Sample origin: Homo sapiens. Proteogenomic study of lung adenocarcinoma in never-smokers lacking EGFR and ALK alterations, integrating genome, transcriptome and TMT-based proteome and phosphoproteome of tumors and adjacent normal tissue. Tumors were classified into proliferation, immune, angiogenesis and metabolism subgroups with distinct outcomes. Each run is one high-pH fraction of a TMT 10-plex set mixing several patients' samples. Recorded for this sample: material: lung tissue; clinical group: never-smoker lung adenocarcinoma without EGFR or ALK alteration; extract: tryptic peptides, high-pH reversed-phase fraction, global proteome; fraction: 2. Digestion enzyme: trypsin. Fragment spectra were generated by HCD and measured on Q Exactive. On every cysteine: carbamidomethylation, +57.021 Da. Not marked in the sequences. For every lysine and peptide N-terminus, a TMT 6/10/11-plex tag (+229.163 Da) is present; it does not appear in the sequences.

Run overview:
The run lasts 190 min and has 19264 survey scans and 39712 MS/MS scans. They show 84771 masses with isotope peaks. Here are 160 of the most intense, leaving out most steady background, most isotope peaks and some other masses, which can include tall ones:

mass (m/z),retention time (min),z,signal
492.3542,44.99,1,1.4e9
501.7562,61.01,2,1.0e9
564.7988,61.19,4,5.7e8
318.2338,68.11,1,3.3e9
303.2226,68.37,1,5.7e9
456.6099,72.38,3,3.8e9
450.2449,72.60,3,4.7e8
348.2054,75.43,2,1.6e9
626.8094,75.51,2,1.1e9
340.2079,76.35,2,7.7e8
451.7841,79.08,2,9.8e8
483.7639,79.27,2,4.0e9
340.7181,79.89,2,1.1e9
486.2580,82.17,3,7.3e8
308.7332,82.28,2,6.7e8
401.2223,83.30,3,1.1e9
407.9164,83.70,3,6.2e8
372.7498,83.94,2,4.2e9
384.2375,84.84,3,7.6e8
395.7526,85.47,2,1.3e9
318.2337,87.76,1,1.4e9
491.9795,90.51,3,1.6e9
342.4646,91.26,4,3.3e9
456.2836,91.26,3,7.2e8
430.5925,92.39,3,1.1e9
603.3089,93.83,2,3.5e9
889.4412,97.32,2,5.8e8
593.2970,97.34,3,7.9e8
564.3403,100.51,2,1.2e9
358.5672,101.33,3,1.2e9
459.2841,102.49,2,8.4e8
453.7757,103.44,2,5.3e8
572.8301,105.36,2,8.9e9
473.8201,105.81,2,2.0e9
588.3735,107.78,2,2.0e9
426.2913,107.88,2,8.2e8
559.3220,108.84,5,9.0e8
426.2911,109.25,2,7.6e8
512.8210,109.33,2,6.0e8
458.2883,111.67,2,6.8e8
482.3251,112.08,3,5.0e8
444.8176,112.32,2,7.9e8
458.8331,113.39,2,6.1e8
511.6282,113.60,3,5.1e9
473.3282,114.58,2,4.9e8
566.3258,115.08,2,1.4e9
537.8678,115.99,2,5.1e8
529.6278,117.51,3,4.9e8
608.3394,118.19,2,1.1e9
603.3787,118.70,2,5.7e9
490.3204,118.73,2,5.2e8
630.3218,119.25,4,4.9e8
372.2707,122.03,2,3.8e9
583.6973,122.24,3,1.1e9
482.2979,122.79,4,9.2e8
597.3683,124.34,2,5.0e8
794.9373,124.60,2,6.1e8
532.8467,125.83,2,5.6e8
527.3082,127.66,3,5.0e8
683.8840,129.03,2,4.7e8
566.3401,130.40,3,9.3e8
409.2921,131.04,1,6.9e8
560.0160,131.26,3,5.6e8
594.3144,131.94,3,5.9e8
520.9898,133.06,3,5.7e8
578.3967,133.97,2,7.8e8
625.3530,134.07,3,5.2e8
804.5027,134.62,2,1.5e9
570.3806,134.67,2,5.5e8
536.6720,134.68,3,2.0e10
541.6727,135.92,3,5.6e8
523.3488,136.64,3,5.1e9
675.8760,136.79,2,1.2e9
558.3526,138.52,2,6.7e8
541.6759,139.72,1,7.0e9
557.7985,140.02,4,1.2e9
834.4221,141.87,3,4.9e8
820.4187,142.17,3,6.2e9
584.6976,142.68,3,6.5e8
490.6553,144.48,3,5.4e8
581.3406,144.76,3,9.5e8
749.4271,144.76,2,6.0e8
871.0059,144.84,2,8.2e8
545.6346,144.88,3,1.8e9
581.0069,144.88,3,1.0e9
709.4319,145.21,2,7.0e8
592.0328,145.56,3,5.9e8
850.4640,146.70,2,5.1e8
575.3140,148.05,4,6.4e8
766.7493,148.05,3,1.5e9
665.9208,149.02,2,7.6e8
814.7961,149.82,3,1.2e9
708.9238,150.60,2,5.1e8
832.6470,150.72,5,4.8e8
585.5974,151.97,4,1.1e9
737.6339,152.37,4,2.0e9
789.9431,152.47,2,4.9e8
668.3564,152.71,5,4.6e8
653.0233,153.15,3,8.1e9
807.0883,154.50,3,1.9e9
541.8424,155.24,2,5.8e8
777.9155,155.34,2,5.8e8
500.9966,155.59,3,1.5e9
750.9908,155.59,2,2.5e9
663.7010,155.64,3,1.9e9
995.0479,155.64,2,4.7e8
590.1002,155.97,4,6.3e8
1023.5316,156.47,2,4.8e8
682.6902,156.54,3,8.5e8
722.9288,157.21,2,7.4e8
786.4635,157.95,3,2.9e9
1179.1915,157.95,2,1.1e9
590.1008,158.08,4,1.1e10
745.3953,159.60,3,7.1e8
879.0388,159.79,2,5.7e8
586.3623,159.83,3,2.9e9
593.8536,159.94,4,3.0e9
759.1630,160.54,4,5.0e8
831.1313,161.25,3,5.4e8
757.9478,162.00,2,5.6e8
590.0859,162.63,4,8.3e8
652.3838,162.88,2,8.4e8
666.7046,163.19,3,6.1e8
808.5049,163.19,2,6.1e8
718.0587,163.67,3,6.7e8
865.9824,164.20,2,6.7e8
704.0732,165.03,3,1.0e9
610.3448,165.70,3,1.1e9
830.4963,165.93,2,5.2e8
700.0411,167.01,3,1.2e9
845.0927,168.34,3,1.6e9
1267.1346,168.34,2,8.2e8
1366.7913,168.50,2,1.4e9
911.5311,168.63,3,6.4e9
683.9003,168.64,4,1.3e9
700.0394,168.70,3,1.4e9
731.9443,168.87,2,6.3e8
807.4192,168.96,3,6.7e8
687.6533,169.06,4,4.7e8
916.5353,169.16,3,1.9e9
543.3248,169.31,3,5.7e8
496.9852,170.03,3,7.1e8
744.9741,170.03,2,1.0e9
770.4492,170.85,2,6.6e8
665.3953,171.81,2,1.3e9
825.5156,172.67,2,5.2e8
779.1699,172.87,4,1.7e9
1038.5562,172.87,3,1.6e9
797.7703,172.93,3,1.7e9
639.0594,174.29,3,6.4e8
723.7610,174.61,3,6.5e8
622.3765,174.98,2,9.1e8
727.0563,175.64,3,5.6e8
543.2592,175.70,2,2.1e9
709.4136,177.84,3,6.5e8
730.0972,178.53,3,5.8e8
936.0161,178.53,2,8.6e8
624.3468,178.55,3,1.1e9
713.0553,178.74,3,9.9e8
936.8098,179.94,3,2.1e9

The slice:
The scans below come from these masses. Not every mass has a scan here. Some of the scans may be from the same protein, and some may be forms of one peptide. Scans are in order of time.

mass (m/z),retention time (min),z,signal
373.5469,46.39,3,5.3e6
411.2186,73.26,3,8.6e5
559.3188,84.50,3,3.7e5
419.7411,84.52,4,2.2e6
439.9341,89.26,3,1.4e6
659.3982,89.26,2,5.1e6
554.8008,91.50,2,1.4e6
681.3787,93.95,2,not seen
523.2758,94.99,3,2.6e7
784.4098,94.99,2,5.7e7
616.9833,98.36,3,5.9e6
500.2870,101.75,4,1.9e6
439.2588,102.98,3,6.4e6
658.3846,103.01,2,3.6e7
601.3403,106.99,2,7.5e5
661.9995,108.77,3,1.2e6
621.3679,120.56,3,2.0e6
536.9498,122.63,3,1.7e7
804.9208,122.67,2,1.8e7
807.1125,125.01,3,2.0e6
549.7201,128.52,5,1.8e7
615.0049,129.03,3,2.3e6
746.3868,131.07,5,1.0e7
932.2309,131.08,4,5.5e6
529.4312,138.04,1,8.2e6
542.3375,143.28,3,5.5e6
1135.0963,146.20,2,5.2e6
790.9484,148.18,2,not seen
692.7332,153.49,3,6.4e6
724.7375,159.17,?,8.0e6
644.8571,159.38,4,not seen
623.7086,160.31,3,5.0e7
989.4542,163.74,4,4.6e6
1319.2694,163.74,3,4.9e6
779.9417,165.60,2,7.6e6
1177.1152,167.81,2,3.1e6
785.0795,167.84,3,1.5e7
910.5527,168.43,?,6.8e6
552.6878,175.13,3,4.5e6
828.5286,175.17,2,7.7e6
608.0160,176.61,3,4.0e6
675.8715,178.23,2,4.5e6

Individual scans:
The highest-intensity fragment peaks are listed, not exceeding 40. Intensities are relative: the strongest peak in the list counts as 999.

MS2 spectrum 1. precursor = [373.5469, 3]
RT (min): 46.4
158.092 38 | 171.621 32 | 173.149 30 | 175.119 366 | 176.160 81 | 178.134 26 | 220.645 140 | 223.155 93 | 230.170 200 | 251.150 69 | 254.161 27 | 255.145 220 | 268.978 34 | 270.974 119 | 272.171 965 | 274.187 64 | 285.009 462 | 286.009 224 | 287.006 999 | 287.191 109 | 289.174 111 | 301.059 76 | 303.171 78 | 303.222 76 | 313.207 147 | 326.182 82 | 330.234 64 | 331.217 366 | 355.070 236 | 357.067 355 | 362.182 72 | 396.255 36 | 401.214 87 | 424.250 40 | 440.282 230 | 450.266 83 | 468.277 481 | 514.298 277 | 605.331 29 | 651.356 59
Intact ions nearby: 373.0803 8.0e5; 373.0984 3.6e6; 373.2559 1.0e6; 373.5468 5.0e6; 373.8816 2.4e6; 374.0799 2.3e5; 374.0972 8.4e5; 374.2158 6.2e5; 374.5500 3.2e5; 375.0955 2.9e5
Marked peaks:
175.119,y1
272.171,y2
401.214,y3
514.298,y4
651.356,y5
326.182,y5 2+
331.217,b1
468.277,b2
605.331,b3
303.171,b3 2+
158.092,y1-NH3
254.161,y2-H2O
255.145,y2-NH3
450.266,b2-H2O
303.222,a1
440.282,a2
223.155,internal HI-CO
251.150,internal HI
230.170,cleaved tag
Putative peptide: THHIEPR, confident, 99%
Protein: Peroxisomal bifunctional enzyme (EHHADH, Q08426)

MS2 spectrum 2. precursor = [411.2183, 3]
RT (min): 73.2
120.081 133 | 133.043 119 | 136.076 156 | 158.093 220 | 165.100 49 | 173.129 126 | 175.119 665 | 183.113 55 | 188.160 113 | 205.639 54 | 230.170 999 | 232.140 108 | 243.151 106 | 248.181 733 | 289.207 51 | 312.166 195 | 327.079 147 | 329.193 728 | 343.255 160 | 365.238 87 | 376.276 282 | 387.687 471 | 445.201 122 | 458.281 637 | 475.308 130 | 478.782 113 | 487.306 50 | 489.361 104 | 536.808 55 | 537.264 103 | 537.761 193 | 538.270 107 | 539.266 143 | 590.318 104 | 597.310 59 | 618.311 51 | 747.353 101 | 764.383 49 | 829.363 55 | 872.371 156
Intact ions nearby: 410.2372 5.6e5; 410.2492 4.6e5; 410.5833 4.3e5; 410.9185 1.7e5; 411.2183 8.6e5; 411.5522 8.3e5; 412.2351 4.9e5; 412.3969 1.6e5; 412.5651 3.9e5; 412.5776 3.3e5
Marked peaks:
175.119,y1
232.140,y2
329.193,y3
165.100,y3 2+
243.151,y4 2+
387.687,y6 2+
445.201,y7 2+
343.255,b1
458.281,b2
618.311,b3
747.353,b4
158.093,y1-NH3
312.166,y3-NH3
597.310,y5-NH3
872.371,y7-NH3
590.318,a3
133.043,imm(C(cam))
230.170,cleaved tag
Putative peptide: LDCERPGR, confident, 99%
Protein: Rab11 family-interacting protein 4 (RAB11FIP4, Q86YS3)

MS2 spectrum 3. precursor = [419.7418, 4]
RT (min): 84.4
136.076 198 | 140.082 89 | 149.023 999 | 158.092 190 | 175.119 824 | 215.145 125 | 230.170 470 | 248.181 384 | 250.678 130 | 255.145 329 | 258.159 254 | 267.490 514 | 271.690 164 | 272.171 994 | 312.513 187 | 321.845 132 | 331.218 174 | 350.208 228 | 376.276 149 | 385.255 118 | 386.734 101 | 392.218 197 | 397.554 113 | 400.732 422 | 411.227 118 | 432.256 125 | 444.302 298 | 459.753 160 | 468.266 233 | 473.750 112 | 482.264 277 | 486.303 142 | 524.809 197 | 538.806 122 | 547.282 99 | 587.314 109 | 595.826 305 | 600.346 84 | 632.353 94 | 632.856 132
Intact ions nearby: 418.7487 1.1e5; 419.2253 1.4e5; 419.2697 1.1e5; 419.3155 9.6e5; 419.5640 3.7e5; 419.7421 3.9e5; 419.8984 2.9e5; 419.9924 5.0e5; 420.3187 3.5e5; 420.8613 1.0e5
Marked peaks:
175.119,y1
272.171,y2
385.255,y3
486.303,y4
600.346,y5
271.690,b2 2+
400.732,b4 2+
267.490,b4 3+
482.264,b5 2+
321.845,b5 3+
538.806,b6 2+
595.826,b7 2+
397.554,b7 3+
158.092,y1-NH3
255.145,y2-NH3
392.218,b4-NH3 2+
473.750,b5-NH3 2+
587.314,b7-NH3 2+
136.076,imm(Y)
230.170,cleaved tag
Putative peptide: RREEYINTLPR, confident, 99%
Protein: Rho GTPase-activating protein 5 (ARHGAP5, Q13017)

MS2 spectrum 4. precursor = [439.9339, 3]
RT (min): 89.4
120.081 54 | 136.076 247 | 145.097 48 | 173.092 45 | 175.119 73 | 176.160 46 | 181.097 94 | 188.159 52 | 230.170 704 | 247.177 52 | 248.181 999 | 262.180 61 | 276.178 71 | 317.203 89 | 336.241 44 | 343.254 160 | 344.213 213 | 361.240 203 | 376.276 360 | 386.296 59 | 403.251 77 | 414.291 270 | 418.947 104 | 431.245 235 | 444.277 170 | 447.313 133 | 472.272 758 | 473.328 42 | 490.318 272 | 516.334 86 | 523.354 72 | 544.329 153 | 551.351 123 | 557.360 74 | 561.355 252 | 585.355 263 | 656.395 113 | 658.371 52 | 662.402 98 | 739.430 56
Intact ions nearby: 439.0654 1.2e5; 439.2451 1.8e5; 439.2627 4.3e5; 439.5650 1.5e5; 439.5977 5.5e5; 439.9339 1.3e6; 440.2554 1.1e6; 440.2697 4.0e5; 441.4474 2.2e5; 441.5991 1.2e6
Marked peaks:
376.276,y1
490.318,y2
561.355,y3
662.402,y4
344.213,b1
472.272,b2
585.355,b3
656.395,b4
544.329,y3-NH3
739.430,b5-H2O
444.277,a2
557.360,a3
230.170,cleaved tag
Putative peptide: NQLATANK, confident, 99%
Protein: Peroxisomal bifunctional enzyme (EHHADH, Q08426)

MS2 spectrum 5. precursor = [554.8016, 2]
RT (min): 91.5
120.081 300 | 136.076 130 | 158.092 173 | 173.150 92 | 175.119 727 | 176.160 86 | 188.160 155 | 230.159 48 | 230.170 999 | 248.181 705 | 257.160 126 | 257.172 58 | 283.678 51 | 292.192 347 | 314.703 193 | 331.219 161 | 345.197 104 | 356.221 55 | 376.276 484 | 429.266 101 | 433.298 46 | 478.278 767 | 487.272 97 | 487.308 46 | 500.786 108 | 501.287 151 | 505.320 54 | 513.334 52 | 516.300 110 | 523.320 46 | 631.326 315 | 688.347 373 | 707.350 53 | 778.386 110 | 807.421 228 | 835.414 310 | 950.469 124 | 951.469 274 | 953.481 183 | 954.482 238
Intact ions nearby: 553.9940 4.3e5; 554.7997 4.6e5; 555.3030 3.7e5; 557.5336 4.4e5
Marked peaks:
175.119,y1
478.278,y4
707.350,y6
778.386,y7
331.219,b1
516.300,b3
631.326,b4
688.347,b5
835.414,b6
158.092,y1-NH3
257.160,y2-NH3
807.421,a6
120.081,imm(F)
230.170,cleaved tag
Putative peptide: TANDGFVR, confident, 99%
Protein: Heterogeneous nuclear ribonucleoprotein H (HNRNPH1, P31943) (or a close relative)

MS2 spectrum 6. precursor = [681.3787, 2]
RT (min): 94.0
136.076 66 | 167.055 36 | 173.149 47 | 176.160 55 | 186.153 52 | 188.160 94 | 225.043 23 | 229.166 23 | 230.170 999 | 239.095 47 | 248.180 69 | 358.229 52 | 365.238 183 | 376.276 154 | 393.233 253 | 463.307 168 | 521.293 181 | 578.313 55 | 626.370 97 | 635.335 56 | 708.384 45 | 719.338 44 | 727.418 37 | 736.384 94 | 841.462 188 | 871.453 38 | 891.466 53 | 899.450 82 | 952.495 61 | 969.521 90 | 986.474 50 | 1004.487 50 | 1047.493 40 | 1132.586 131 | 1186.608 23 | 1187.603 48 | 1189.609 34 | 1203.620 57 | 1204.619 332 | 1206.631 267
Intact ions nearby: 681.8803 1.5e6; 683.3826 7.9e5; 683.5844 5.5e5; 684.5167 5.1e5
Marked peaks:
376.276,y1
463.307,y2
626.370,y3
727.418,y4
841.462,y6
969.521,y7
393.233,b1
521.293,b2
578.313,b3
635.335,b4
736.384,b5
899.450,b6
986.474,b7
952.495,y7-NH3
365.238,a1
708.384,a5
871.453,a6
136.076,imm(Y)
230.170,cleaved tag
Putative peptide: YQGGTYSK, confident, 99%
Protein: Fibrinogen gamma chain (FGG, P02679)

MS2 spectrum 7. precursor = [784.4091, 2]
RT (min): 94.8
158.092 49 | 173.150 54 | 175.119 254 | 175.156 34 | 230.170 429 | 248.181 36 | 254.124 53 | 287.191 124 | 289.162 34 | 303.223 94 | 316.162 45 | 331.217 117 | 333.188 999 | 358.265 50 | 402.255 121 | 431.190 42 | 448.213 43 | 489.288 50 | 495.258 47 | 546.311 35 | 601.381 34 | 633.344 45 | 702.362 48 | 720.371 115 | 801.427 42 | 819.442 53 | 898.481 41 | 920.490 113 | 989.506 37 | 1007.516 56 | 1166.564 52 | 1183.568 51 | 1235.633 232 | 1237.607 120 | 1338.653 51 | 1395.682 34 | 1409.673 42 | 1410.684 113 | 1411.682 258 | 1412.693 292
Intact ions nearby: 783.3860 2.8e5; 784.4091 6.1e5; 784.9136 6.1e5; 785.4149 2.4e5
Marked peaks:
175.119,y1
333.188,y3
448.213,y4
1166.564,y12
1237.607,y13
331.217,b1
402.255,b2
489.288,b3
546.311,b4
633.344,b5
720.371,b6
819.442,b7
920.490,b8
1007.516,b9
1235.633,b11
158.092,y1-NH3
316.162,y3-NH3
431.190,y4-NH3
702.362,b6-H2O
801.427,b7-H2O
989.506,b9-H2O
303.223,a1
230.170,cleaved tag
Putative peptide: TASGSSVTSLDGTR, confident, 99%
Protein: Protein NDRG1 (NDRG1, Q92597)

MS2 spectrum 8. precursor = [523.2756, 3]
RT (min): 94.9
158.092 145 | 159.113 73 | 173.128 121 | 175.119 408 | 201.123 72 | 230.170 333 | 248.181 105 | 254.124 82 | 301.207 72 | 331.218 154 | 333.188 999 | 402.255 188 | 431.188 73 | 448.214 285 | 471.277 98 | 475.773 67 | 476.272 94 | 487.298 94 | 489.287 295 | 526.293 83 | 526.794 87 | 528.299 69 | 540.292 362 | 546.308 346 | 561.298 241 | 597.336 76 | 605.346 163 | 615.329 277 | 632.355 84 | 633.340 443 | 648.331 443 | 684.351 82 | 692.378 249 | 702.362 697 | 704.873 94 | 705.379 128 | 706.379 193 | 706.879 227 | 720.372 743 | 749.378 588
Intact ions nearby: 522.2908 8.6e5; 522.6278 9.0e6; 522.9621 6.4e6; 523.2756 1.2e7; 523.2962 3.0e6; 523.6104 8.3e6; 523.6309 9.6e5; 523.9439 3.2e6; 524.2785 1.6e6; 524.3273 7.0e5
Same neutral mass as scan 7, in a different charge state and at about the same time. The peaks in common include that scan's b2, b3, b4, b5, b6, y1, y3 and y4.
Marked peaks:
175.119,y1
333.188,y3
448.214,y4
561.298,y5
648.331,y6
749.378,y7
331.218,b1
402.255,b2
489.287,b3
546.308,b4
633.340,b5
720.372,b6
158.092,y1-NH3
431.188,y4-NH3
471.277,b3-H2O
528.299,b4-H2O
615.329,b5-H2O
702.362,b6-H2O
605.346,a5
692.378,a6
173.128,internal VT-CO
201.123,internal VT
230.170,cleaved tag
Putative peptide: TASGSSVTSLDGTR, confident, 99%
Protein: Protein NDRG1 (NDRG1, Q92597)

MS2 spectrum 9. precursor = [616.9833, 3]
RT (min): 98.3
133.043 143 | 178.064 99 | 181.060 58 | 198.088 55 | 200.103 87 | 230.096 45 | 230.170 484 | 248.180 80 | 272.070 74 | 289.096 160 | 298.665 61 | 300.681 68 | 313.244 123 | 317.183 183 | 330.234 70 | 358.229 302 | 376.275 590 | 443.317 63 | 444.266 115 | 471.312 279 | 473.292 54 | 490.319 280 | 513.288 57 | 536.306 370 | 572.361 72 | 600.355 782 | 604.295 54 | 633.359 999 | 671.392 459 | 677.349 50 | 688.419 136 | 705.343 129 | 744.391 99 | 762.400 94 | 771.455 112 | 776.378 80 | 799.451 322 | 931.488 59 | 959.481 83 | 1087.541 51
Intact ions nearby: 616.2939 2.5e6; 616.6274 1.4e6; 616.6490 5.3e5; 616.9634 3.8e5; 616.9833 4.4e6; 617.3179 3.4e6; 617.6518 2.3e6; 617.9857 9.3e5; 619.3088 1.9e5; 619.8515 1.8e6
Marked peaks:
376.275,y1
536.306,y2
633.359,y3
317.183,y3 2+
762.400,y4
358.229,b1
471.312,b2
600.355,b3
671.392,b4
799.451,b5
959.481,b6
1087.541,b7
744.391,y4-H2O
330.234,a1
443.317,a2
572.361,a3
771.455,a5
931.488,a6
200.103,internal AQ
289.096,internal QC
133.043,imm(C(cam))
230.170,cleaved tag
Putative peptide: QLEAQCQEPCK, confident, 99%
Protein: Fibrinogen gamma chain (FGG, P02679)

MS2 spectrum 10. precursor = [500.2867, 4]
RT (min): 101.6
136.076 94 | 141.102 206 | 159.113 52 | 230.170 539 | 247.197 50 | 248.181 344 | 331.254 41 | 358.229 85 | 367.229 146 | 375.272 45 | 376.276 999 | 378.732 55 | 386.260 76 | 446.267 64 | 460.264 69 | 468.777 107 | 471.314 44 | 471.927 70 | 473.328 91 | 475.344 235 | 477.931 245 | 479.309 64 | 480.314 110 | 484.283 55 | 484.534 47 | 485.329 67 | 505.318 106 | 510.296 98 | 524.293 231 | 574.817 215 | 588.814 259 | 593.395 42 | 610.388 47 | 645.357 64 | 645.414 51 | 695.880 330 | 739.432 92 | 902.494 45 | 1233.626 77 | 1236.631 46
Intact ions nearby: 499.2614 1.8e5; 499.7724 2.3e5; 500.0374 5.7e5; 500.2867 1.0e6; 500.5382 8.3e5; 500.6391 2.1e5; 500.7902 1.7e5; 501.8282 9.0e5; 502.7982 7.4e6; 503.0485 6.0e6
Marked peaks:
376.276,y1
475.344,y2
358.229,b1
471.314,b2
378.732,b4 2+
460.264,b5 2+
524.293,b6 2+
588.814,b7 2+
645.357,b8 2+
645.414,y4-CH4SO
610.388,b3-NH3
739.432,b4-NH3
902.494,b5-NH3
484.283,precursor-CH4SO 4+
136.076,imm(Y)
230.170,cleaved tag
484.534,precursor-CH4SO 4+ iso1
Putative peptide: QLREYQELM[Oxidation]SVK, fairly confident, 90%
Protein: Keratin, type II cytoskeletal 7 (KRT7, P08729) (or a close relative)

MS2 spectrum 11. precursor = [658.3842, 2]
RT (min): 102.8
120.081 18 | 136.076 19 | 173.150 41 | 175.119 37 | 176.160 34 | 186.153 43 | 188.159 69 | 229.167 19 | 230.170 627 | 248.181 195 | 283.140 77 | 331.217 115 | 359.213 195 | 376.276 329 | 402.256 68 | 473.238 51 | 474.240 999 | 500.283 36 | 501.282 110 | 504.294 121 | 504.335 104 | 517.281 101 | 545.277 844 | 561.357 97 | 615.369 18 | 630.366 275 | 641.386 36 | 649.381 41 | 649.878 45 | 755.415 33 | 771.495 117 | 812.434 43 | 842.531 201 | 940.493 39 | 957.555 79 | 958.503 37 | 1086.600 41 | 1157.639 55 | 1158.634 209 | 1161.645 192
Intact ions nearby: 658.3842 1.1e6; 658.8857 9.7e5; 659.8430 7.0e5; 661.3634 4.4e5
Marked peaks:
376.276,y1
504.335,y2
561.357,y3
771.495,y5
842.531,y6
957.555,y7
359.213,b1
474.240,b2
545.277,b3
755.415,b5
812.434,b6
940.493,b7
641.386,y4-NH3
331.217,a1
517.281,a3
649.381,precursor-H2O 2+
649.878,precursor-NH3 2+
283.140,internal PGQ
230.170,cleaved tag
Putative peptide: EDALPGQK, confident, 99%
Protein: Basigin (BSG, P35613)

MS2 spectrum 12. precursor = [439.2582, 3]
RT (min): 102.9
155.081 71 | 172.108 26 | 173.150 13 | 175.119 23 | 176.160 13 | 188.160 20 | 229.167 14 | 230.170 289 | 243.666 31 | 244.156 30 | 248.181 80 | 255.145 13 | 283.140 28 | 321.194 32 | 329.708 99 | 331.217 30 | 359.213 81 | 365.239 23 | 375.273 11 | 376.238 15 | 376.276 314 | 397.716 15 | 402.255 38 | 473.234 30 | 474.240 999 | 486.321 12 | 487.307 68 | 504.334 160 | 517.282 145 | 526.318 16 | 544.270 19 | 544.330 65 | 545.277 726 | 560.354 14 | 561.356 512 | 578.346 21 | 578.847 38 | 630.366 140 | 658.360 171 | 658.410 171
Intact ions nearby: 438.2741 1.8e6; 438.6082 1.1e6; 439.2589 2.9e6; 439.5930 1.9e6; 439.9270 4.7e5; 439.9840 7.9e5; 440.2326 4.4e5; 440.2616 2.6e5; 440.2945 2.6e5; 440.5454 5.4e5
Same neutral mass as scan 11, in a different charge state and at about the same time. Shared peaks include scan 11's b1, b2, b3, y1, y2 and y3.
Marked peaks:
376.276,y1
504.334,y2
561.356,y3
658.410,y4
329.708,y4 2+
359.213,b1
474.240,b2
545.277,b3
658.360,b4
486.321,y2-H2O
487.307,y2-NH3
244.156,y2-NH3 2+
544.330,y3-NH3
321.194,y4-NH3 2+
331.217,a1
517.282,a3
630.366,a4
155.081,internal PG
283.140,internal PGQ
230.170,cleaved tag
Putative peptide: EDALPGQK, confident, 99%
Protein: Basigin (BSG, P35613)

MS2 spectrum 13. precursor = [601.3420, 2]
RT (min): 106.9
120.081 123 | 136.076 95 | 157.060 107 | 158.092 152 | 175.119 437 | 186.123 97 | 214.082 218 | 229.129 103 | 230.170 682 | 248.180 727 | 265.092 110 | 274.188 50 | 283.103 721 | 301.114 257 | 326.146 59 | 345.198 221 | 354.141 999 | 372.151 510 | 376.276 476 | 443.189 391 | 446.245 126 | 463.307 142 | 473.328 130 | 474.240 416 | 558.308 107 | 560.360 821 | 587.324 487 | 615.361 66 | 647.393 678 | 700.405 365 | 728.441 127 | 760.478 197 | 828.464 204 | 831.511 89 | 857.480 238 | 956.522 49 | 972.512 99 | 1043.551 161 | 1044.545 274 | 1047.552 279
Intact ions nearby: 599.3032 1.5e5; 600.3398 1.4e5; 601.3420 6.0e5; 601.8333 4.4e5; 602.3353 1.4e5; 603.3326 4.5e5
Marked peaks:
175.119,y1
615.361,y5
728.441,y6
857.480,y7
345.198,b1
474.240,b2
587.324,b3
700.405,b4
828.464,b5
956.522,b6
158.092,y1-NH3
229.129,y2-NH3
446.245,a2
230.170,cleaved tag
Putative peptide: DELLQQAR, confident, 99%
Protein: E3 ubiquitin-protein ligase AMFR (AMFR, Q9UKV5)

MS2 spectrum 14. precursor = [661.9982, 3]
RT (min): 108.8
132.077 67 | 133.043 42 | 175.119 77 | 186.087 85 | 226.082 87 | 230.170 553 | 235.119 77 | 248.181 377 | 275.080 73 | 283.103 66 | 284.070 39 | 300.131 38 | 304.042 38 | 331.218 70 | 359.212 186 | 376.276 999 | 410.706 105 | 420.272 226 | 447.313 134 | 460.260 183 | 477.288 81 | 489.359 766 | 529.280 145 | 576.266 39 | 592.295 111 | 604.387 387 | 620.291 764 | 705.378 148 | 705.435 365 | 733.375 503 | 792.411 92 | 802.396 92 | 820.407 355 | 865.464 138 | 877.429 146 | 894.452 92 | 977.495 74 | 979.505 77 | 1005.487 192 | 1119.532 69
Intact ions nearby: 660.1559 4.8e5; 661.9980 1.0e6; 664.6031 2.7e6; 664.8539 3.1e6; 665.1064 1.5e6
Marked peaks:
376.276,y1
489.359,y2
604.387,y3
705.435,y4
865.464,y5
979.505,y6
359.212,b1
460.260,b2
620.291,b3
733.375,b4
820.407,b5
877.429,b6
1005.487,b7
1119.532,b8
802.396,b5-H2O
331.218,a1
592.295,a3
705.378,a4
792.411,a5
977.495,a7
186.087,internal GQ
275.080,internal NC
300.131,internal GQN
133.043,imm(C(cam))
230.170,cleaved tag
Putative peptide: ETCLSGQNCTDIK, confident, 99%
Protein: Rho GTPase-activating protein 5 (ARHGAP5, Q13017)

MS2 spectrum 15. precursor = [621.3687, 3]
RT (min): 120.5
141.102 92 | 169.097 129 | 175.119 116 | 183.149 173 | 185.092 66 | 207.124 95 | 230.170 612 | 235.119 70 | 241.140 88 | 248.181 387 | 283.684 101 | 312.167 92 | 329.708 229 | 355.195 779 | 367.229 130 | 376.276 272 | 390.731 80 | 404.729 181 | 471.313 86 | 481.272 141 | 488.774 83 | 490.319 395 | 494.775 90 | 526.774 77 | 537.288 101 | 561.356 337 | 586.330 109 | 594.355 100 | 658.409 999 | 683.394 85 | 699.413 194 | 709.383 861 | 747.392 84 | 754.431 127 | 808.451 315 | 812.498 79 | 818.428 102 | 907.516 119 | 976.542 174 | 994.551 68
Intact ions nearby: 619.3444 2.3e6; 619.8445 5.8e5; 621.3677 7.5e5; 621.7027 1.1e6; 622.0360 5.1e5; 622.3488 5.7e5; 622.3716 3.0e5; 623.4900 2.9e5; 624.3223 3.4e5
Marked peaks:
376.276,y1
490.319,y2
561.356,y3
658.409,y4
329.708,y4 2+
367.229,b1
481.272,b2
241.140,b2 2+
594.355,b3
709.383,b4
355.195,b4 2+
808.451,b5
404.729,b5 2+
907.516,b6
994.551,b7
976.542,b7-H2O
488.774,b7-H2O 2+
141.102,internal PA-CO
169.097,internal PA
185.092,internal SP
230.170,cleaved tag
Putative peptide: HNLDVVSPIPANK, confident, 99%
Protein: Rho GTPase-activating protein 5 (ARHGAP5, Q13017)

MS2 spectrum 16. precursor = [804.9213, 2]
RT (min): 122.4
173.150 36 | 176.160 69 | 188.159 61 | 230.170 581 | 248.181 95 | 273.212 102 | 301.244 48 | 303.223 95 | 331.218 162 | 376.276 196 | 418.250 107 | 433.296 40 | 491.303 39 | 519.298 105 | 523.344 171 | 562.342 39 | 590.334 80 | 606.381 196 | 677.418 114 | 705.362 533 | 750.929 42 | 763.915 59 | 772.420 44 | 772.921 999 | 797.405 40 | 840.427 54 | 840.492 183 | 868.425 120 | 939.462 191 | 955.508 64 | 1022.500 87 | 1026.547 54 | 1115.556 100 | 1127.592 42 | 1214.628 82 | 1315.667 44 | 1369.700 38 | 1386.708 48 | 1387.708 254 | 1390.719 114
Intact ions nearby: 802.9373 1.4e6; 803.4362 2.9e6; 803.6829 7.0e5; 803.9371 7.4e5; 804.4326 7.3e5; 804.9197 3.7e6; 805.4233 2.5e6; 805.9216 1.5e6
Marked peaks:
376.276,y1
523.344,y2
331.218,b1
418.250,b2
519.298,b3
590.334,b4
705.362,b5
868.425,b6
939.462,b7
606.381,y3-CH4SO
677.418,y4-CH4SO
955.508,y6-CH4SO
1026.547,y7-CH4SO
1127.592,y8-CH4SO
1214.628,y9-CH4SO
1022.500,b8-CH4SO
303.223,a1
491.303,a3
562.342,a4
840.427,a6
772.921,precursor-CH4SO 2+
230.170,cleaved tag
Putative peptide: TSTADYAM[Oxidation]FK, confident, 99%
Protein: Fibrinogen gamma chain (FGG, P02679)

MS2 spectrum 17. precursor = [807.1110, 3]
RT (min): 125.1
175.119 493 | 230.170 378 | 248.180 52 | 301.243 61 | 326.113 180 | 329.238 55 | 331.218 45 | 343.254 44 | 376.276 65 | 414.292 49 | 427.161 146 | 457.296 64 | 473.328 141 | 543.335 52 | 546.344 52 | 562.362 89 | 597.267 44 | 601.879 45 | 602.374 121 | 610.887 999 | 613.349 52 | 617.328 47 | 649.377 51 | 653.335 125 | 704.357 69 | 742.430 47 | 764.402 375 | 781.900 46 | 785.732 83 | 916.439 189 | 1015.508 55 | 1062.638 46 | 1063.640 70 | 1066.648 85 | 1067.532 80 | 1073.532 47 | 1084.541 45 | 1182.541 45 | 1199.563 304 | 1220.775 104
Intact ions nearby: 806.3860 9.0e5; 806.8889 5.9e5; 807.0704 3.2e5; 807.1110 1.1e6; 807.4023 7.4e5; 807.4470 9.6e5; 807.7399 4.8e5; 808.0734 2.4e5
Marked peaks:
376.276,y1
473.328,y2
562.362,y8 2+
1220.775,y9
610.887,y9 2+
331.218,b1
613.349,b4
1084.541,b8
1199.563,b9
602.374,y9-NH3 2+
1182.541,b9-NH3
457.296,a3
649.377,internal PPALNR
230.170,cleaved tag
Putative peptide: TGPQNGWNDPPALNRVPK, fairly confident, 90%
Protein: Protein transport protein Sec31A (SEC31A, O94979)

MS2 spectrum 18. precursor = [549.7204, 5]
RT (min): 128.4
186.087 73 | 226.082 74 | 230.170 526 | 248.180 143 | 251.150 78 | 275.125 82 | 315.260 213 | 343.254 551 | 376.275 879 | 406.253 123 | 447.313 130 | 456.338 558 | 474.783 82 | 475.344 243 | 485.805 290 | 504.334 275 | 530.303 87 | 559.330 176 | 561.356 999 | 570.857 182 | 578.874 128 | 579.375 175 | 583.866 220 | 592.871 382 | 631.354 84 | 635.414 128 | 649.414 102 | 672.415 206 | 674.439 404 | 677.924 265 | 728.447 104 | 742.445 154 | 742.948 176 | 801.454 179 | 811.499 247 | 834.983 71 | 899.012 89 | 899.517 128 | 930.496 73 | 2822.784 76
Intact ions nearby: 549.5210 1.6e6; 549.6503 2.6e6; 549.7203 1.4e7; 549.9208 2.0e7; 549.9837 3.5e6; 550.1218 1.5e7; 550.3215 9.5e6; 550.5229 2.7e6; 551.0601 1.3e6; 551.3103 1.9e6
Marked peaks:
376.275,y1
447.313,y2
504.334,y3
561.356,y4
674.439,y5
811.499,y6
406.253,y6 2+
474.783,y7 2+
631.354,y10 2+
801.454,y20 3+
343.254,b1
456.338,b2
485.805,b6 2+
592.871,b8 2+
649.414,b9 2+
677.924,b10 2+
742.445,b11 2+
834.983,b13 2+
899.012,b14 2+
530.303,y8-NH3 2+
583.866,b8-H2O 2+
315.260,a1
186.087,internal GQ
251.150,internal HL
275.125,internal HH
230.170,cleaved tag
742.948,b11 2+ iso1
899.517,b14 2+ iso1
Putative peptide: IIPFNRLTIGEGQQHHLGGAK, confident, 99%
Protein: Fibrinogen gamma chain (FGG, P02679)

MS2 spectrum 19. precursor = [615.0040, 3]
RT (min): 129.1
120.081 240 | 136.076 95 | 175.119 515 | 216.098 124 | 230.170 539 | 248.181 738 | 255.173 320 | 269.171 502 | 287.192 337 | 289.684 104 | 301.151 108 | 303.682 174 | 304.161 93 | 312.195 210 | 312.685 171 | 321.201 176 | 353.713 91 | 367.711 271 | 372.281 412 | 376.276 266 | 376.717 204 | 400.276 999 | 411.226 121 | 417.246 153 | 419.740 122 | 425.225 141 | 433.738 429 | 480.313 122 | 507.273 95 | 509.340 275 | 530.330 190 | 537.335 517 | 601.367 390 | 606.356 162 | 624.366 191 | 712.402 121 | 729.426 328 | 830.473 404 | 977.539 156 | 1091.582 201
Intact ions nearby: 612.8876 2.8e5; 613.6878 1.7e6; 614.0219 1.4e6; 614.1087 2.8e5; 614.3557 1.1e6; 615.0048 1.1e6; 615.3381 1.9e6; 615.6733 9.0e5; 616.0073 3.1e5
Marked peaks:
175.119,y1
304.161,y2
417.246,y3
530.330,y4
601.367,y5
729.426,y6
830.473,y7
977.539,y8
1091.582,y9
287.192,b1
400.276,b2
537.335,b3
269.171,b3 2+
624.366,b4
312.685,b4 2+
376.717,b5 2+
433.738,b6 2+
507.273,b7 2+
712.402,y6-NH3
606.356,b4-H2O
303.682,b4-H2O 2+
367.711,b5-H2O 2+
425.225,b6-NH3 2+
372.281,a2
509.340,a3
216.098,internal SQ
301.151,internal TQA
120.081,imm(F)
230.170,cleaved tag
Putative peptide: GLHSQNFTQALLER, confident, 99%
Protein: Ribosomal biogenesis protein LAS1L (LAS1L, Q9Y4W2)

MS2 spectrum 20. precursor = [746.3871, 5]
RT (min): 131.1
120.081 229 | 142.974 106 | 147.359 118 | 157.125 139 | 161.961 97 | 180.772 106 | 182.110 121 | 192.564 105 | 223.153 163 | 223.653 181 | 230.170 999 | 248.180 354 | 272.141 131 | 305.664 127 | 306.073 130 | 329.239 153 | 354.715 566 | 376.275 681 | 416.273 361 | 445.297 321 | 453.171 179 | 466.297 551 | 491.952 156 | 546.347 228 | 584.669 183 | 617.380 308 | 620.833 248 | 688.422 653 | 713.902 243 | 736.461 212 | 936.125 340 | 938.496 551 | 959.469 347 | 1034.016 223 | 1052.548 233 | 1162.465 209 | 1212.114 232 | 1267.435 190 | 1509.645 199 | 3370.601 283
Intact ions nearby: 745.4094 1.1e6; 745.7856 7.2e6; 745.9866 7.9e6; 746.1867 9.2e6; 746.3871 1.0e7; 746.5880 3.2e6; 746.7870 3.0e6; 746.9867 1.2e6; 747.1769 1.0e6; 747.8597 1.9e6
Marked peaks:
376.275,y1
329.239,b1
466.297,b2
354.715,b4 2+
938.496,b16 2+
1052.548,b18 2+
1212.114,b21 2+
445.297,y2-H2O
223.153,y2-H2O 2+
546.347,y3-CH4SO
617.380,y4-CH4SO
688.422,y5-CH4SO
453.171,internal HEDA
120.081,imm(F)
230.170,cleaved tag
Putative peptide: VHIEIGPDGRVTGEADVEFATHEDAVAAM[Oxidation]SK with an M+2 precursor, tentative, 60%
Protein: Heterogeneous nuclear ribonucleoprotein H (HNRNPH1, P31943), if the peptide is right

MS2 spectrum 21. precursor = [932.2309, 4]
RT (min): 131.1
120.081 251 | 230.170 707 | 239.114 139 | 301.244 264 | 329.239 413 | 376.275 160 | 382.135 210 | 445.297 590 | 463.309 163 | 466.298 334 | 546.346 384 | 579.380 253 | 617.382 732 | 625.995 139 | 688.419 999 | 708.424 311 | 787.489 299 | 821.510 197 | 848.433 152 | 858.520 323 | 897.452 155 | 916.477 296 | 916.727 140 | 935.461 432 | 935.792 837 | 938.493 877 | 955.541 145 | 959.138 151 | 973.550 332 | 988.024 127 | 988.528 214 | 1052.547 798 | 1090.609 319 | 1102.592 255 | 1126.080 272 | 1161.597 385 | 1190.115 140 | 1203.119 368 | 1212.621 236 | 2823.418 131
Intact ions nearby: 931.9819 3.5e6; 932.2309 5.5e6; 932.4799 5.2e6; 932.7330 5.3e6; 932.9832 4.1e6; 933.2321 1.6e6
Marked peaks:
376.275,y1
463.309,y2
329.239,b1
466.298,b2
579.380,b3
708.424,b4
821.510,b5
1090.609,b8
938.493,b16 2+
625.995,b16 3+
988.024,b17 2+
1052.547,b18 2+
1126.080,b19 2+
1161.597,b20 2+
935.461,b24 3+
959.138,b25 3+
445.297,y2-H2O
546.346,y3-CH4SO
617.382,y4-CH4SO
688.419,y5-CH4SO
787.489,y6-CH4SO
858.520,y7-CH4SO
973.550,y8-CH4SO
1102.592,y9-CH4SO
1203.119,b21-H2O 2+
301.244,a1
239.114,internal TH
382.135,internal HED
120.081,imm(F)
230.170,cleaved tag
935.792,b24 3+ iso1
988.528,b17 2+ iso1
Putative peptide: VHIEIGPDGRVTGEADVEFATHEDAVAAM[Oxidation]SK, confident, 99%
Protein: Heterogeneous nuclear ribonucleoprotein H (HNRNPH1, P31943)

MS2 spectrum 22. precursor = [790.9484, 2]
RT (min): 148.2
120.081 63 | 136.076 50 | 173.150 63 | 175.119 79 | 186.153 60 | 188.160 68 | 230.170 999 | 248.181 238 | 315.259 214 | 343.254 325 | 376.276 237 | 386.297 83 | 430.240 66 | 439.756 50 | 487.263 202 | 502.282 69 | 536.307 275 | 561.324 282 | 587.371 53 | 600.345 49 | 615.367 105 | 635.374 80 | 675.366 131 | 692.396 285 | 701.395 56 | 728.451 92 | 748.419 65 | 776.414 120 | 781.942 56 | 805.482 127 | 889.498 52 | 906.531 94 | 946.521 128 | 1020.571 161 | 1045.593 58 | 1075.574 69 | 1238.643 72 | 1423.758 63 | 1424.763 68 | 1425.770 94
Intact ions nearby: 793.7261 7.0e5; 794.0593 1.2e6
Marked peaks:
376.276,y1
536.307,y2
635.374,y3
692.396,y4
805.482,y5
906.531,y6
1020.571,y7
1238.643,y8
343.254,b1
561.324,b2
675.366,b3
776.414,b4
889.498,b5
946.521,b6
1045.593,b7
315.259,a1
748.419,a4
781.942,precursor-H2O 2+
230.170,cleaved tag
Putative peptide: LW[Dioxidation]NTLGVCK, fairly confident, 90%
Protein: Small ribosomal subunit protein RACK1 (RACK1, P63244)

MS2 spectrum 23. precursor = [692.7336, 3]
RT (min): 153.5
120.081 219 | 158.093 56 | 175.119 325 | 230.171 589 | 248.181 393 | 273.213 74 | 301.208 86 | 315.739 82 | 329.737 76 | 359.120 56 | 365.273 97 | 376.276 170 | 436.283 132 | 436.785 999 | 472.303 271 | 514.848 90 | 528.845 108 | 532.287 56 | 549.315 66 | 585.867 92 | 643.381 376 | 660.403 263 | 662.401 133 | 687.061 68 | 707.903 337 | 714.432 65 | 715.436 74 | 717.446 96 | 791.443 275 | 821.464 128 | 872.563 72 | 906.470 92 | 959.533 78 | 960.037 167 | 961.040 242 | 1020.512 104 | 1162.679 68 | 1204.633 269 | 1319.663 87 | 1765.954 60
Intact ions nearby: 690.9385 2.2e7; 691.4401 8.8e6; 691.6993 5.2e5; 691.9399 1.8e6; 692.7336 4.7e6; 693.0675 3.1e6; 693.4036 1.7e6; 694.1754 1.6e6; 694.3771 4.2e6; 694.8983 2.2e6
Marked peaks:
175.119,y1
549.315,y4
662.401,y5
791.443,y6
906.470,y7
1020.512,y8
1204.633,y10
1319.663,y11
301.208,b1
329.737,b2 2+
872.563,b4
436.785,b4 2+
472.303,b5 2+
528.845,b6 2+
585.867,b7 2+
643.381,b8 2+
707.903,b9 2+
821.464,b11 2+
158.093,y1-NH3
532.287,y4-NH3
273.213,a1
687.061,precursor-NH3 3+
359.120,internal NDE
120.081,imm(F)
230.171,cleaved tag
Putative peptide: AKVDALNDEINFLR, confident, 99%
Protein: Keratin, type II cytoskeletal 7 (KRT7, P08729) (or a close relative)

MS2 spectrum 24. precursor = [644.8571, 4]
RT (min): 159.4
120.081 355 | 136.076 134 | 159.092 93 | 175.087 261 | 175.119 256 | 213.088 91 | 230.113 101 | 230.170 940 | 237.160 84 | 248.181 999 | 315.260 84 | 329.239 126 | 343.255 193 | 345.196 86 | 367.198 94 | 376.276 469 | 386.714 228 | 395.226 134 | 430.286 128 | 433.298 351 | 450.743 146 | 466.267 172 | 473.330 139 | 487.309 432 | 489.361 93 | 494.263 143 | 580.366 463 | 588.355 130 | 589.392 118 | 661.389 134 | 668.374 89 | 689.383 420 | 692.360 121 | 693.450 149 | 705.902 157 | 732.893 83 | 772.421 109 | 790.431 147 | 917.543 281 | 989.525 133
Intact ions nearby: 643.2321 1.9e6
Marked peaks:
376.276,y1
433.298,y2
580.366,y3
693.450,y4
917.543,y6
343.255,b1
430.286,b2
487.309,b3
689.383,b4
790.431,b5
989.525,b7
772.421,b5-H2O
315.260,a1
661.389,a4
213.088,internal PD
230.113,internal TQ
120.081,imm(F)
159.092,imm(W)
230.170,cleaved tag
Putative peptide: ISGW[Oxidation]TQALPDM[Oxidation]VVSHLFGK, leaning, 65%; or ISGW[Oxidation]TQALP[Oxidation]DMVVSHLFGK, doubtful, 10%
Protein: Protein NDRG1 (NDRG1, Q92597), if the peptide is right

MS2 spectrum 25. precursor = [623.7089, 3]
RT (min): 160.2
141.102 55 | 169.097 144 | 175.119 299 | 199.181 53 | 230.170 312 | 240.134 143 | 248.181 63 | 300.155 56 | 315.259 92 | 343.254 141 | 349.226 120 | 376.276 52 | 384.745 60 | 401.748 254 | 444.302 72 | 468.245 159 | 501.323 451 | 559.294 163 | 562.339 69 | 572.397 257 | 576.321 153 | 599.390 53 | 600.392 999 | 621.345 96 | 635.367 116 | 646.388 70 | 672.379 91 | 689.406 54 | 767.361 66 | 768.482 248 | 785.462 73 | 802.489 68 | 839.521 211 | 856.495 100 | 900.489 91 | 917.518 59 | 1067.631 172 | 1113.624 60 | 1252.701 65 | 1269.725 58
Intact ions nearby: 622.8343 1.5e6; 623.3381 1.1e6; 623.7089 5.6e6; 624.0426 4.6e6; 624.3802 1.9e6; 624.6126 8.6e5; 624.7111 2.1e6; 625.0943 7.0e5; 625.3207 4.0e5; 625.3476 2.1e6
Marked peaks:
175.119,y1
576.321,y5
689.406,y6
802.489,y7
401.748,y7 2+
917.518,y8
1269.725,y12
635.367,y12 2+
343.254,b1
444.302,b2
501.323,b3
600.392,b4
768.482,b6
839.521,b7
1067.631,b9
559.294,y5-NH3
672.379,y6-NH3
785.462,y7-NH3
900.489,y8-NH3
1252.701,y12-NH3
315.259,a1
572.397,a4
141.102,internal PA-CO
169.097,internal PA
240.134,internal PAA
300.155,internal ALD
468.245,internal PAALD
230.170,cleaved tag
Putative peptide: LTGVPAALDLITSGRR, confident, 99%
Protein: Peroxisomal bifunctional enzyme (EHHADH, Q08426)

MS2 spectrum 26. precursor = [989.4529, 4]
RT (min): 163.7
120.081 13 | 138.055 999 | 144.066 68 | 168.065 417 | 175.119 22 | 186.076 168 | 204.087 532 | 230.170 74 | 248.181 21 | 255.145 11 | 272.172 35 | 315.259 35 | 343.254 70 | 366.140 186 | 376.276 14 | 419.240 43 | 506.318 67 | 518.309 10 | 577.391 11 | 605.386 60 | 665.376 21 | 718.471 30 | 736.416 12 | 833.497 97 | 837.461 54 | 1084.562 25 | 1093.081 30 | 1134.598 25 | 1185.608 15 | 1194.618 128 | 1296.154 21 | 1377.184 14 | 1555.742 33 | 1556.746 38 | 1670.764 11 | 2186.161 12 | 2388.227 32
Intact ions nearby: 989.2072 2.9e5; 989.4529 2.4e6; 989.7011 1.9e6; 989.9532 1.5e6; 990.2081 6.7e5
Marked peaks:
175.119,y1
272.172,y2
419.240,y3
518.309,y4
665.376,y5
736.416,y6
837.461,y7
343.254,b1
506.318,b2
605.386,b3
718.471,b4
833.497,b5
255.145,y2-NH3
315.259,a1
577.391,a3
138.055,HexNAc fragment
144.066,HexNAc fragment
168.065,HexNAc-2H2O
186.076,HexNAc-H2O
204.087,HexNAc
366.140,HexHexNAc
1093.081,Y0 2+
1194.618,Y1 2+
1296.154,Y2 2+
1377.184,Y3 2+
2388.227,Y1
120.081,imm(F)
230.170,cleaved tag
Putative peptide: IYVLDGTQNDTAFVFPR with an N-glycan of about 1769 Da, composition not settled, taking the precursor as the M+1 isotope peak, fairly confident, 90%
Protein: Olfactomedin-like protein 3 (OLFML3, Q9NRN5)

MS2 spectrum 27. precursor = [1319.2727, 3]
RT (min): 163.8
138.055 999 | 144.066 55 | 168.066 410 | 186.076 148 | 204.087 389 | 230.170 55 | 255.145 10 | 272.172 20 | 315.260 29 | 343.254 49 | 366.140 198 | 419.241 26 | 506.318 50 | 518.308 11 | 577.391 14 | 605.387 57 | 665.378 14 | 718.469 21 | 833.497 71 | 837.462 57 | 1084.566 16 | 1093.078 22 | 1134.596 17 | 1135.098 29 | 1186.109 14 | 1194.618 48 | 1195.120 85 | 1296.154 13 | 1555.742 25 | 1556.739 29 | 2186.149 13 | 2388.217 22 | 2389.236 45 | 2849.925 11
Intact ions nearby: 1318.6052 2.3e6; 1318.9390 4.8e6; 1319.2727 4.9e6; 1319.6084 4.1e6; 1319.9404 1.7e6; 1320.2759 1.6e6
Marked peaks:
272.172,y2
419.241,y3
518.308,y4
665.378,y5
837.462,y7
343.254,b1
506.318,b2
605.387,b3
718.469,b4
833.497,b5
255.145,y2-NH3
315.260,a1
577.391,a3
138.055,HexNAc fragment
144.066,HexNAc fragment
168.066,HexNAc-2H2O
186.076,HexNAc-H2O
204.087,HexNAc
366.140,HexHexNAc
1093.078,Y0 2+
1194.618,Y1 2+
1296.154,Y2 2+
2388.217,Y1
230.170,cleaved tag
1195.120,Y1 2+ iso1
2389.236,Y1 iso1
Putative peptide: IYVLDGTQNDTAFVFPR carrying about 1769 Da of N-glycan of unsettled composition, taking the precursor as the M+2 isotope peak, fairly confident, 90%
Protein: Olfactomedin-like protein 3 (OLFML3, Q9NRN5)

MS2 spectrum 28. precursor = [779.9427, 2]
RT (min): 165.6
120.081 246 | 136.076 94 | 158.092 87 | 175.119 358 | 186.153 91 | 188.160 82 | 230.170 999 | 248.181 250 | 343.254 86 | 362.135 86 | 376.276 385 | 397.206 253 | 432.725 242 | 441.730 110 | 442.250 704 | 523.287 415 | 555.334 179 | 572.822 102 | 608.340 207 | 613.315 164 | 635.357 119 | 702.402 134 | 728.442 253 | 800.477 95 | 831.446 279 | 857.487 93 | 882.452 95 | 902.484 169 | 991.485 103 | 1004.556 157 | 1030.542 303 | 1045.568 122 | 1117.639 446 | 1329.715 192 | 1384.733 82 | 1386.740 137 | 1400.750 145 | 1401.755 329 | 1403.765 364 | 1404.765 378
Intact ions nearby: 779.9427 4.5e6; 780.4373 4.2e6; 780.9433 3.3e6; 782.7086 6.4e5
Marked peaks:
175.119,y1
728.442,y7
857.487,y8
1004.556,y9
1117.639,y10
442.250,b2
555.334,b3
702.402,b4
831.446,b5
902.484,b6
1030.542,b7
158.092,y1-NH3
120.081,imm(F)
230.170,cleaved tag
Putative peptide: PDIFEAQIAGLR, confident, 99%
Protein: Keratin, type II cytoskeletal 7 (KRT7, P08729) (or a close relative)

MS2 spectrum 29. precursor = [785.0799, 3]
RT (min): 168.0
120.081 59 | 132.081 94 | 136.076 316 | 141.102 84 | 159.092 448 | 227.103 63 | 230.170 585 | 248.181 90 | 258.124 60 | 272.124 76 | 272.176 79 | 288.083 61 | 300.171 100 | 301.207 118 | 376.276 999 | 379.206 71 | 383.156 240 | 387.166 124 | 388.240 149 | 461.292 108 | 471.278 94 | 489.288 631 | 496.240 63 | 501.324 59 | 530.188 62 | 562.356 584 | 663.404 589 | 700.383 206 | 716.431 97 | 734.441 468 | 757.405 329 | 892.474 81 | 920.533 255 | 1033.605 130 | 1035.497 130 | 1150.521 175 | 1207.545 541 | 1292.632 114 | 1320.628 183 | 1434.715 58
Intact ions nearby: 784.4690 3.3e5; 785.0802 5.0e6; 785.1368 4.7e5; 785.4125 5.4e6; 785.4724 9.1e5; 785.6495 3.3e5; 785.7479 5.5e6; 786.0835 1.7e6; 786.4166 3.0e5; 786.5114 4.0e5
Marked peaks:
376.276,y1
562.356,y2
663.404,y3
734.441,y4
1033.605,y6
301.207,b1
388.240,b2
489.288,b3
700.383,b5
757.405,b6
1035.497,b8
1150.521,b9
1207.545,b10
1320.628,b11
716.431,y4-H2O
471.278,b3-H2O
461.292,a3
1292.632,a11
258.124,internal WA
272.176,internal IW-CO
288.083,internal DN[Deamidated]G
300.171,internal IW
136.076,imm(Y)
159.092,imm(W)
230.170,cleaved tag
Putative peptide: ASTPNGYDN[Deamidated]GIIWATWK, confident, 99%
Protein: Fibrinogen gamma chain (FGG, P02679)

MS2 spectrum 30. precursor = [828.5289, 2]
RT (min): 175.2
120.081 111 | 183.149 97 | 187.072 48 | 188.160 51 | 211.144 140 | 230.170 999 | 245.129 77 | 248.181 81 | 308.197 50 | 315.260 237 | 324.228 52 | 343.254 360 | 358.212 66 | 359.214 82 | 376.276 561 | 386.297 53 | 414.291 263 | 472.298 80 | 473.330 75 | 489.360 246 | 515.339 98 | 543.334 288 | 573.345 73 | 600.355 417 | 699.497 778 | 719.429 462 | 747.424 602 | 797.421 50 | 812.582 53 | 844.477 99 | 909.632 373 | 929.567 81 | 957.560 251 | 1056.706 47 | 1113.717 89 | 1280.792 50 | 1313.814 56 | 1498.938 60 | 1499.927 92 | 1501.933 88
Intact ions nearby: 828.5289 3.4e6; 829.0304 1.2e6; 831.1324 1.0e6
Marked peaks:
376.276,y1
489.360,y2
699.497,y4
812.582,y5
909.632,y6
1056.706,y7
1113.717,y8
1313.814,y10
343.254,b1
414.291,b2
543.334,b3
600.355,b4
747.424,b5
844.477,b6
957.560,b7
1280.792,b10
315.260,a1
386.297,a2
515.339,a3
719.429,a5
929.567,a7
183.149,internal PL-CO
187.072,internal EG
211.144,internal PL
245.129,internal FP
308.197,internal PLP
324.228,internal LPL
358.212,internal FPL
120.081,imm(F)
230.170,cleaved tag
Putative peptide: LAEGFPLPLLK, confident, 99%
Protein: Lipopolysaccharide-binding protein (LBP, P18428)

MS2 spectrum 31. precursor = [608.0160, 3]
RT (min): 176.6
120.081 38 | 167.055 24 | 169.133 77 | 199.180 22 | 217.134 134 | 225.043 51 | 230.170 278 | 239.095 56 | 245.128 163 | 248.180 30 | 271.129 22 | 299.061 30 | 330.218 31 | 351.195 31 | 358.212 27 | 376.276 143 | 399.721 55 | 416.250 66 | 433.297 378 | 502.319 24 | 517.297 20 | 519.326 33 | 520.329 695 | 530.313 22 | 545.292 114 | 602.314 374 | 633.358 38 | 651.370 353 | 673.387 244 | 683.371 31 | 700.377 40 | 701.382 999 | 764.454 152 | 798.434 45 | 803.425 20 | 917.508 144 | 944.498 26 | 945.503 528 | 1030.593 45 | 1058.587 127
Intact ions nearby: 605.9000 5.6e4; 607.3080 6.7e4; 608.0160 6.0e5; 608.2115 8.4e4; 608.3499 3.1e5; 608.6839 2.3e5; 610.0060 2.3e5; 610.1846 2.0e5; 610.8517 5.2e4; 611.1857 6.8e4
Marked peaks:
376.276,y1
433.297,y2
520.329,y3
651.370,y4
764.454,y5
416.250,b1
545.292,b2
602.314,b3
701.382,b4
798.434,b5
945.503,b6
1058.587,b7
502.319,y3-H2O
633.358,y4-H2O
683.371,b4-H2O
517.297,a2
673.387,a4
917.508,a6
1030.593,a7
217.134,internal PF-CO
245.128,internal PF
358.212,internal PFI
120.081,imm(F)
230.170,cleaved tag
Putative peptide: WEGVPFILMSGK, confident, 99%
Protein: GDH/6PGL endoplasmic bifunctional protein (H6PD, O95479)

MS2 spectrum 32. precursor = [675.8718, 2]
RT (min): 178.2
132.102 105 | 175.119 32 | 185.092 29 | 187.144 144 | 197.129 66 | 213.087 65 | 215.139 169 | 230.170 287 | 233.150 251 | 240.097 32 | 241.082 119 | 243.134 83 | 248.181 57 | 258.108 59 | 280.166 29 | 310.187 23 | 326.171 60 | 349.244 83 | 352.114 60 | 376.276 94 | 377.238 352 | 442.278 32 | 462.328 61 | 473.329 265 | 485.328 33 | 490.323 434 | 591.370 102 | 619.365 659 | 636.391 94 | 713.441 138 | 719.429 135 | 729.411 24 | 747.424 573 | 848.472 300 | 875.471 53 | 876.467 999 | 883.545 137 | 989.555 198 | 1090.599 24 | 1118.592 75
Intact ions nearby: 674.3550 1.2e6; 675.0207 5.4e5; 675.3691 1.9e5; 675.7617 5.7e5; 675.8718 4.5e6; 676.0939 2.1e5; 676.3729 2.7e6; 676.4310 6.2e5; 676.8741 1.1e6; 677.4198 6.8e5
Marked peaks:
132.102,y1
233.150,y2
377.238,b1
490.323,b2
619.365,b3
747.424,b4
876.467,b5
989.555,b6
1118.592,b7
215.139,y2-H2O
729.411,b4-H2O
349.244,a1
462.328,a2
591.370,a3
719.429,a4
848.472,a5
1090.599,a7
240.097,internal EQ-H2O
243.134,internal LE
258.108,internal EQ
230.170,cleaved tag
Putative peptide: FLEQELETI, confident, 99%
Protein: Phospholipid transfer protein (PLTP, P55058)

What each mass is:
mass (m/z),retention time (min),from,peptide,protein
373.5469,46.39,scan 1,THHIEPR,EHHADH
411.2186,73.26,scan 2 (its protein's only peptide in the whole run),LDCERPGR,RAB11FIP4 (rests on one peptide)
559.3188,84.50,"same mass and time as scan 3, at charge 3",RREEYINTLPR,ARHGAP5
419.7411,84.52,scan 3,RREEYINTLPR,ARHGAP5
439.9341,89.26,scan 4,NQLATANK,EHHADH
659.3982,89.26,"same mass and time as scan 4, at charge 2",NQLATANK,EHHADH
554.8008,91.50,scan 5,TANDGFVR,HNRNPH1 (or a close relative)
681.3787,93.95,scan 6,YQGGTYSK,FGG
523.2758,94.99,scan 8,TASGSSVTSLDGTR,NDRG1
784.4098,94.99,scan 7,TASGSSVTSLDGTR,NDRG1
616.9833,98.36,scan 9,QLEAQCQEPCK,FGG
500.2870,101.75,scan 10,QLREYQELM[Oxidation]SVK,KRT7 (or a close relative)
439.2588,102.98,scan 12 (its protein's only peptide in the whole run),EDALPGQK,BSG (rests on one peptide)
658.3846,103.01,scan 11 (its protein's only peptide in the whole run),EDALPGQK,BSG (rests on one peptide)
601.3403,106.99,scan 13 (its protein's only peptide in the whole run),DELLQQAR,AMFR (rests on one peptide)
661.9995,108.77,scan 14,ETCLSGQNCTDIK,ARHGAP5
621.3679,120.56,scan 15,HNLDVVSPIPANK,ARHGAP5
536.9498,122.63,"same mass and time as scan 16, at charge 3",TSTADYAM[Oxidation]FK,FGG
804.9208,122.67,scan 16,TSTADYAM[Oxidation]FK,FGG
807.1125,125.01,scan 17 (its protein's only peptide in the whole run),TGPQNGWNDPPALNRVPK,SEC31A (rests on one peptide)
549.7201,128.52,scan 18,IIPFNRLTIGEGQQHHLGGAK,FGG
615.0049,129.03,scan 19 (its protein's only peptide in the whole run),GLHSQNFTQALLER,LAS1L (rests on one peptide)
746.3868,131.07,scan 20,VHIEIGPDGRVTGEADVEFATHEDAVAAM[Oxidation]SK with an M+2 precursor (uncertain),"HNRNPH1, if the peptide is right"
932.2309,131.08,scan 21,VHIEIGPDGRVTGEADVEFATHEDAVAAM[Oxidation]SK,HNRNPH1
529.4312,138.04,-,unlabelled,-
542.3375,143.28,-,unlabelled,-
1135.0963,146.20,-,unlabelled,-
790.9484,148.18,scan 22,LW[Dioxidation]NTLGVCK,RACK1
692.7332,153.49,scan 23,AKVDALNDEINFLR,KRT7 (or a close relative)
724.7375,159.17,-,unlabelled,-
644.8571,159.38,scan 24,ISGW[Oxidation]TQALPDM[Oxidation]VVSHLFGK (uncertain),"NDRG1, if the peptide is right"
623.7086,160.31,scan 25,LTGVPAALDLITSGRR,EHHADH
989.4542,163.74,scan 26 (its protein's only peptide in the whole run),"IYVLDGTQNDTAFVFPR with an N-glycan of about 1769 Da, composition not settled, taking the precursor as the M+1 isotope peak",OLFML3 (rests on one peptide)
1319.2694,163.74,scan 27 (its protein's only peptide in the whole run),"IYVLDGTQNDTAFVFPR plus an N-glycan near 1769 Da; its composition is open, taking the precursor as the M+2 isotope peak",OLFML3 (rests on one peptide)
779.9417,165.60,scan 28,PDIFEAQIAGLR,KRT7 (or a close relative)
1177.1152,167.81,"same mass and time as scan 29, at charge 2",ASTPNGYDN[Deamidated]GIIWATWK,FGG
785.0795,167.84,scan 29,ASTPNGYDN[Deamidated]GIIWATWK,FGG
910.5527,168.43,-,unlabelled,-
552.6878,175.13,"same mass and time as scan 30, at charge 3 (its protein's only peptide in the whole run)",LAEGFPLPLLK,LBP (rests on one peptide)
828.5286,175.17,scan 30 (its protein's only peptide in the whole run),LAEGFPLPLLK,LBP (rests on one peptide)
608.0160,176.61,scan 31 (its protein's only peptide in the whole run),WEGVPFILMSGK,H6PD (rests on one peptide)
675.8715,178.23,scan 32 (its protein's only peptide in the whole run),FLEQELETI,PLTP (rests on one peptide)

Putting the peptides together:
- Scans 1, 4 and 25: 3 peptides of Peroxisomal bifunctional enzyme (EHHADH, Q08426). These scans cover residues 142-157, 331-338 and 606-612 of its 723 residues.
- Scans 3, 14 and 15: 3 peptides of Rho GTPase-activating protein 5 (ARHGAP5, Q13017). These scans cover residues 334-344, 555-567 and 759-771 of its 1502 residues.
- Scans 5 and 21: 2 peptides of Heterogeneous nuclear ribonucleoprotein H (HNRNPH1, P31943). These scans cover residues 107-114 and 317-347 of its 449 residues. 1 of the peptides could also come from a close relative. Scan 20 may belong here too.
- Scans 6, 9, 16, 18 and 29: 5 peptides of Fibrinogen gamma chain (FGG, P02679). These scans cover residues 156-166, 283-292, 375-399 and 412-432 of its 453 residues.
- Scans 10, 23 and 28: 3 peptides of Keratin, type II cytoskeletal 7 (KRT7, P08729). These scans cover residues 138-149, 213-226 and 371-382 of its 469 residues.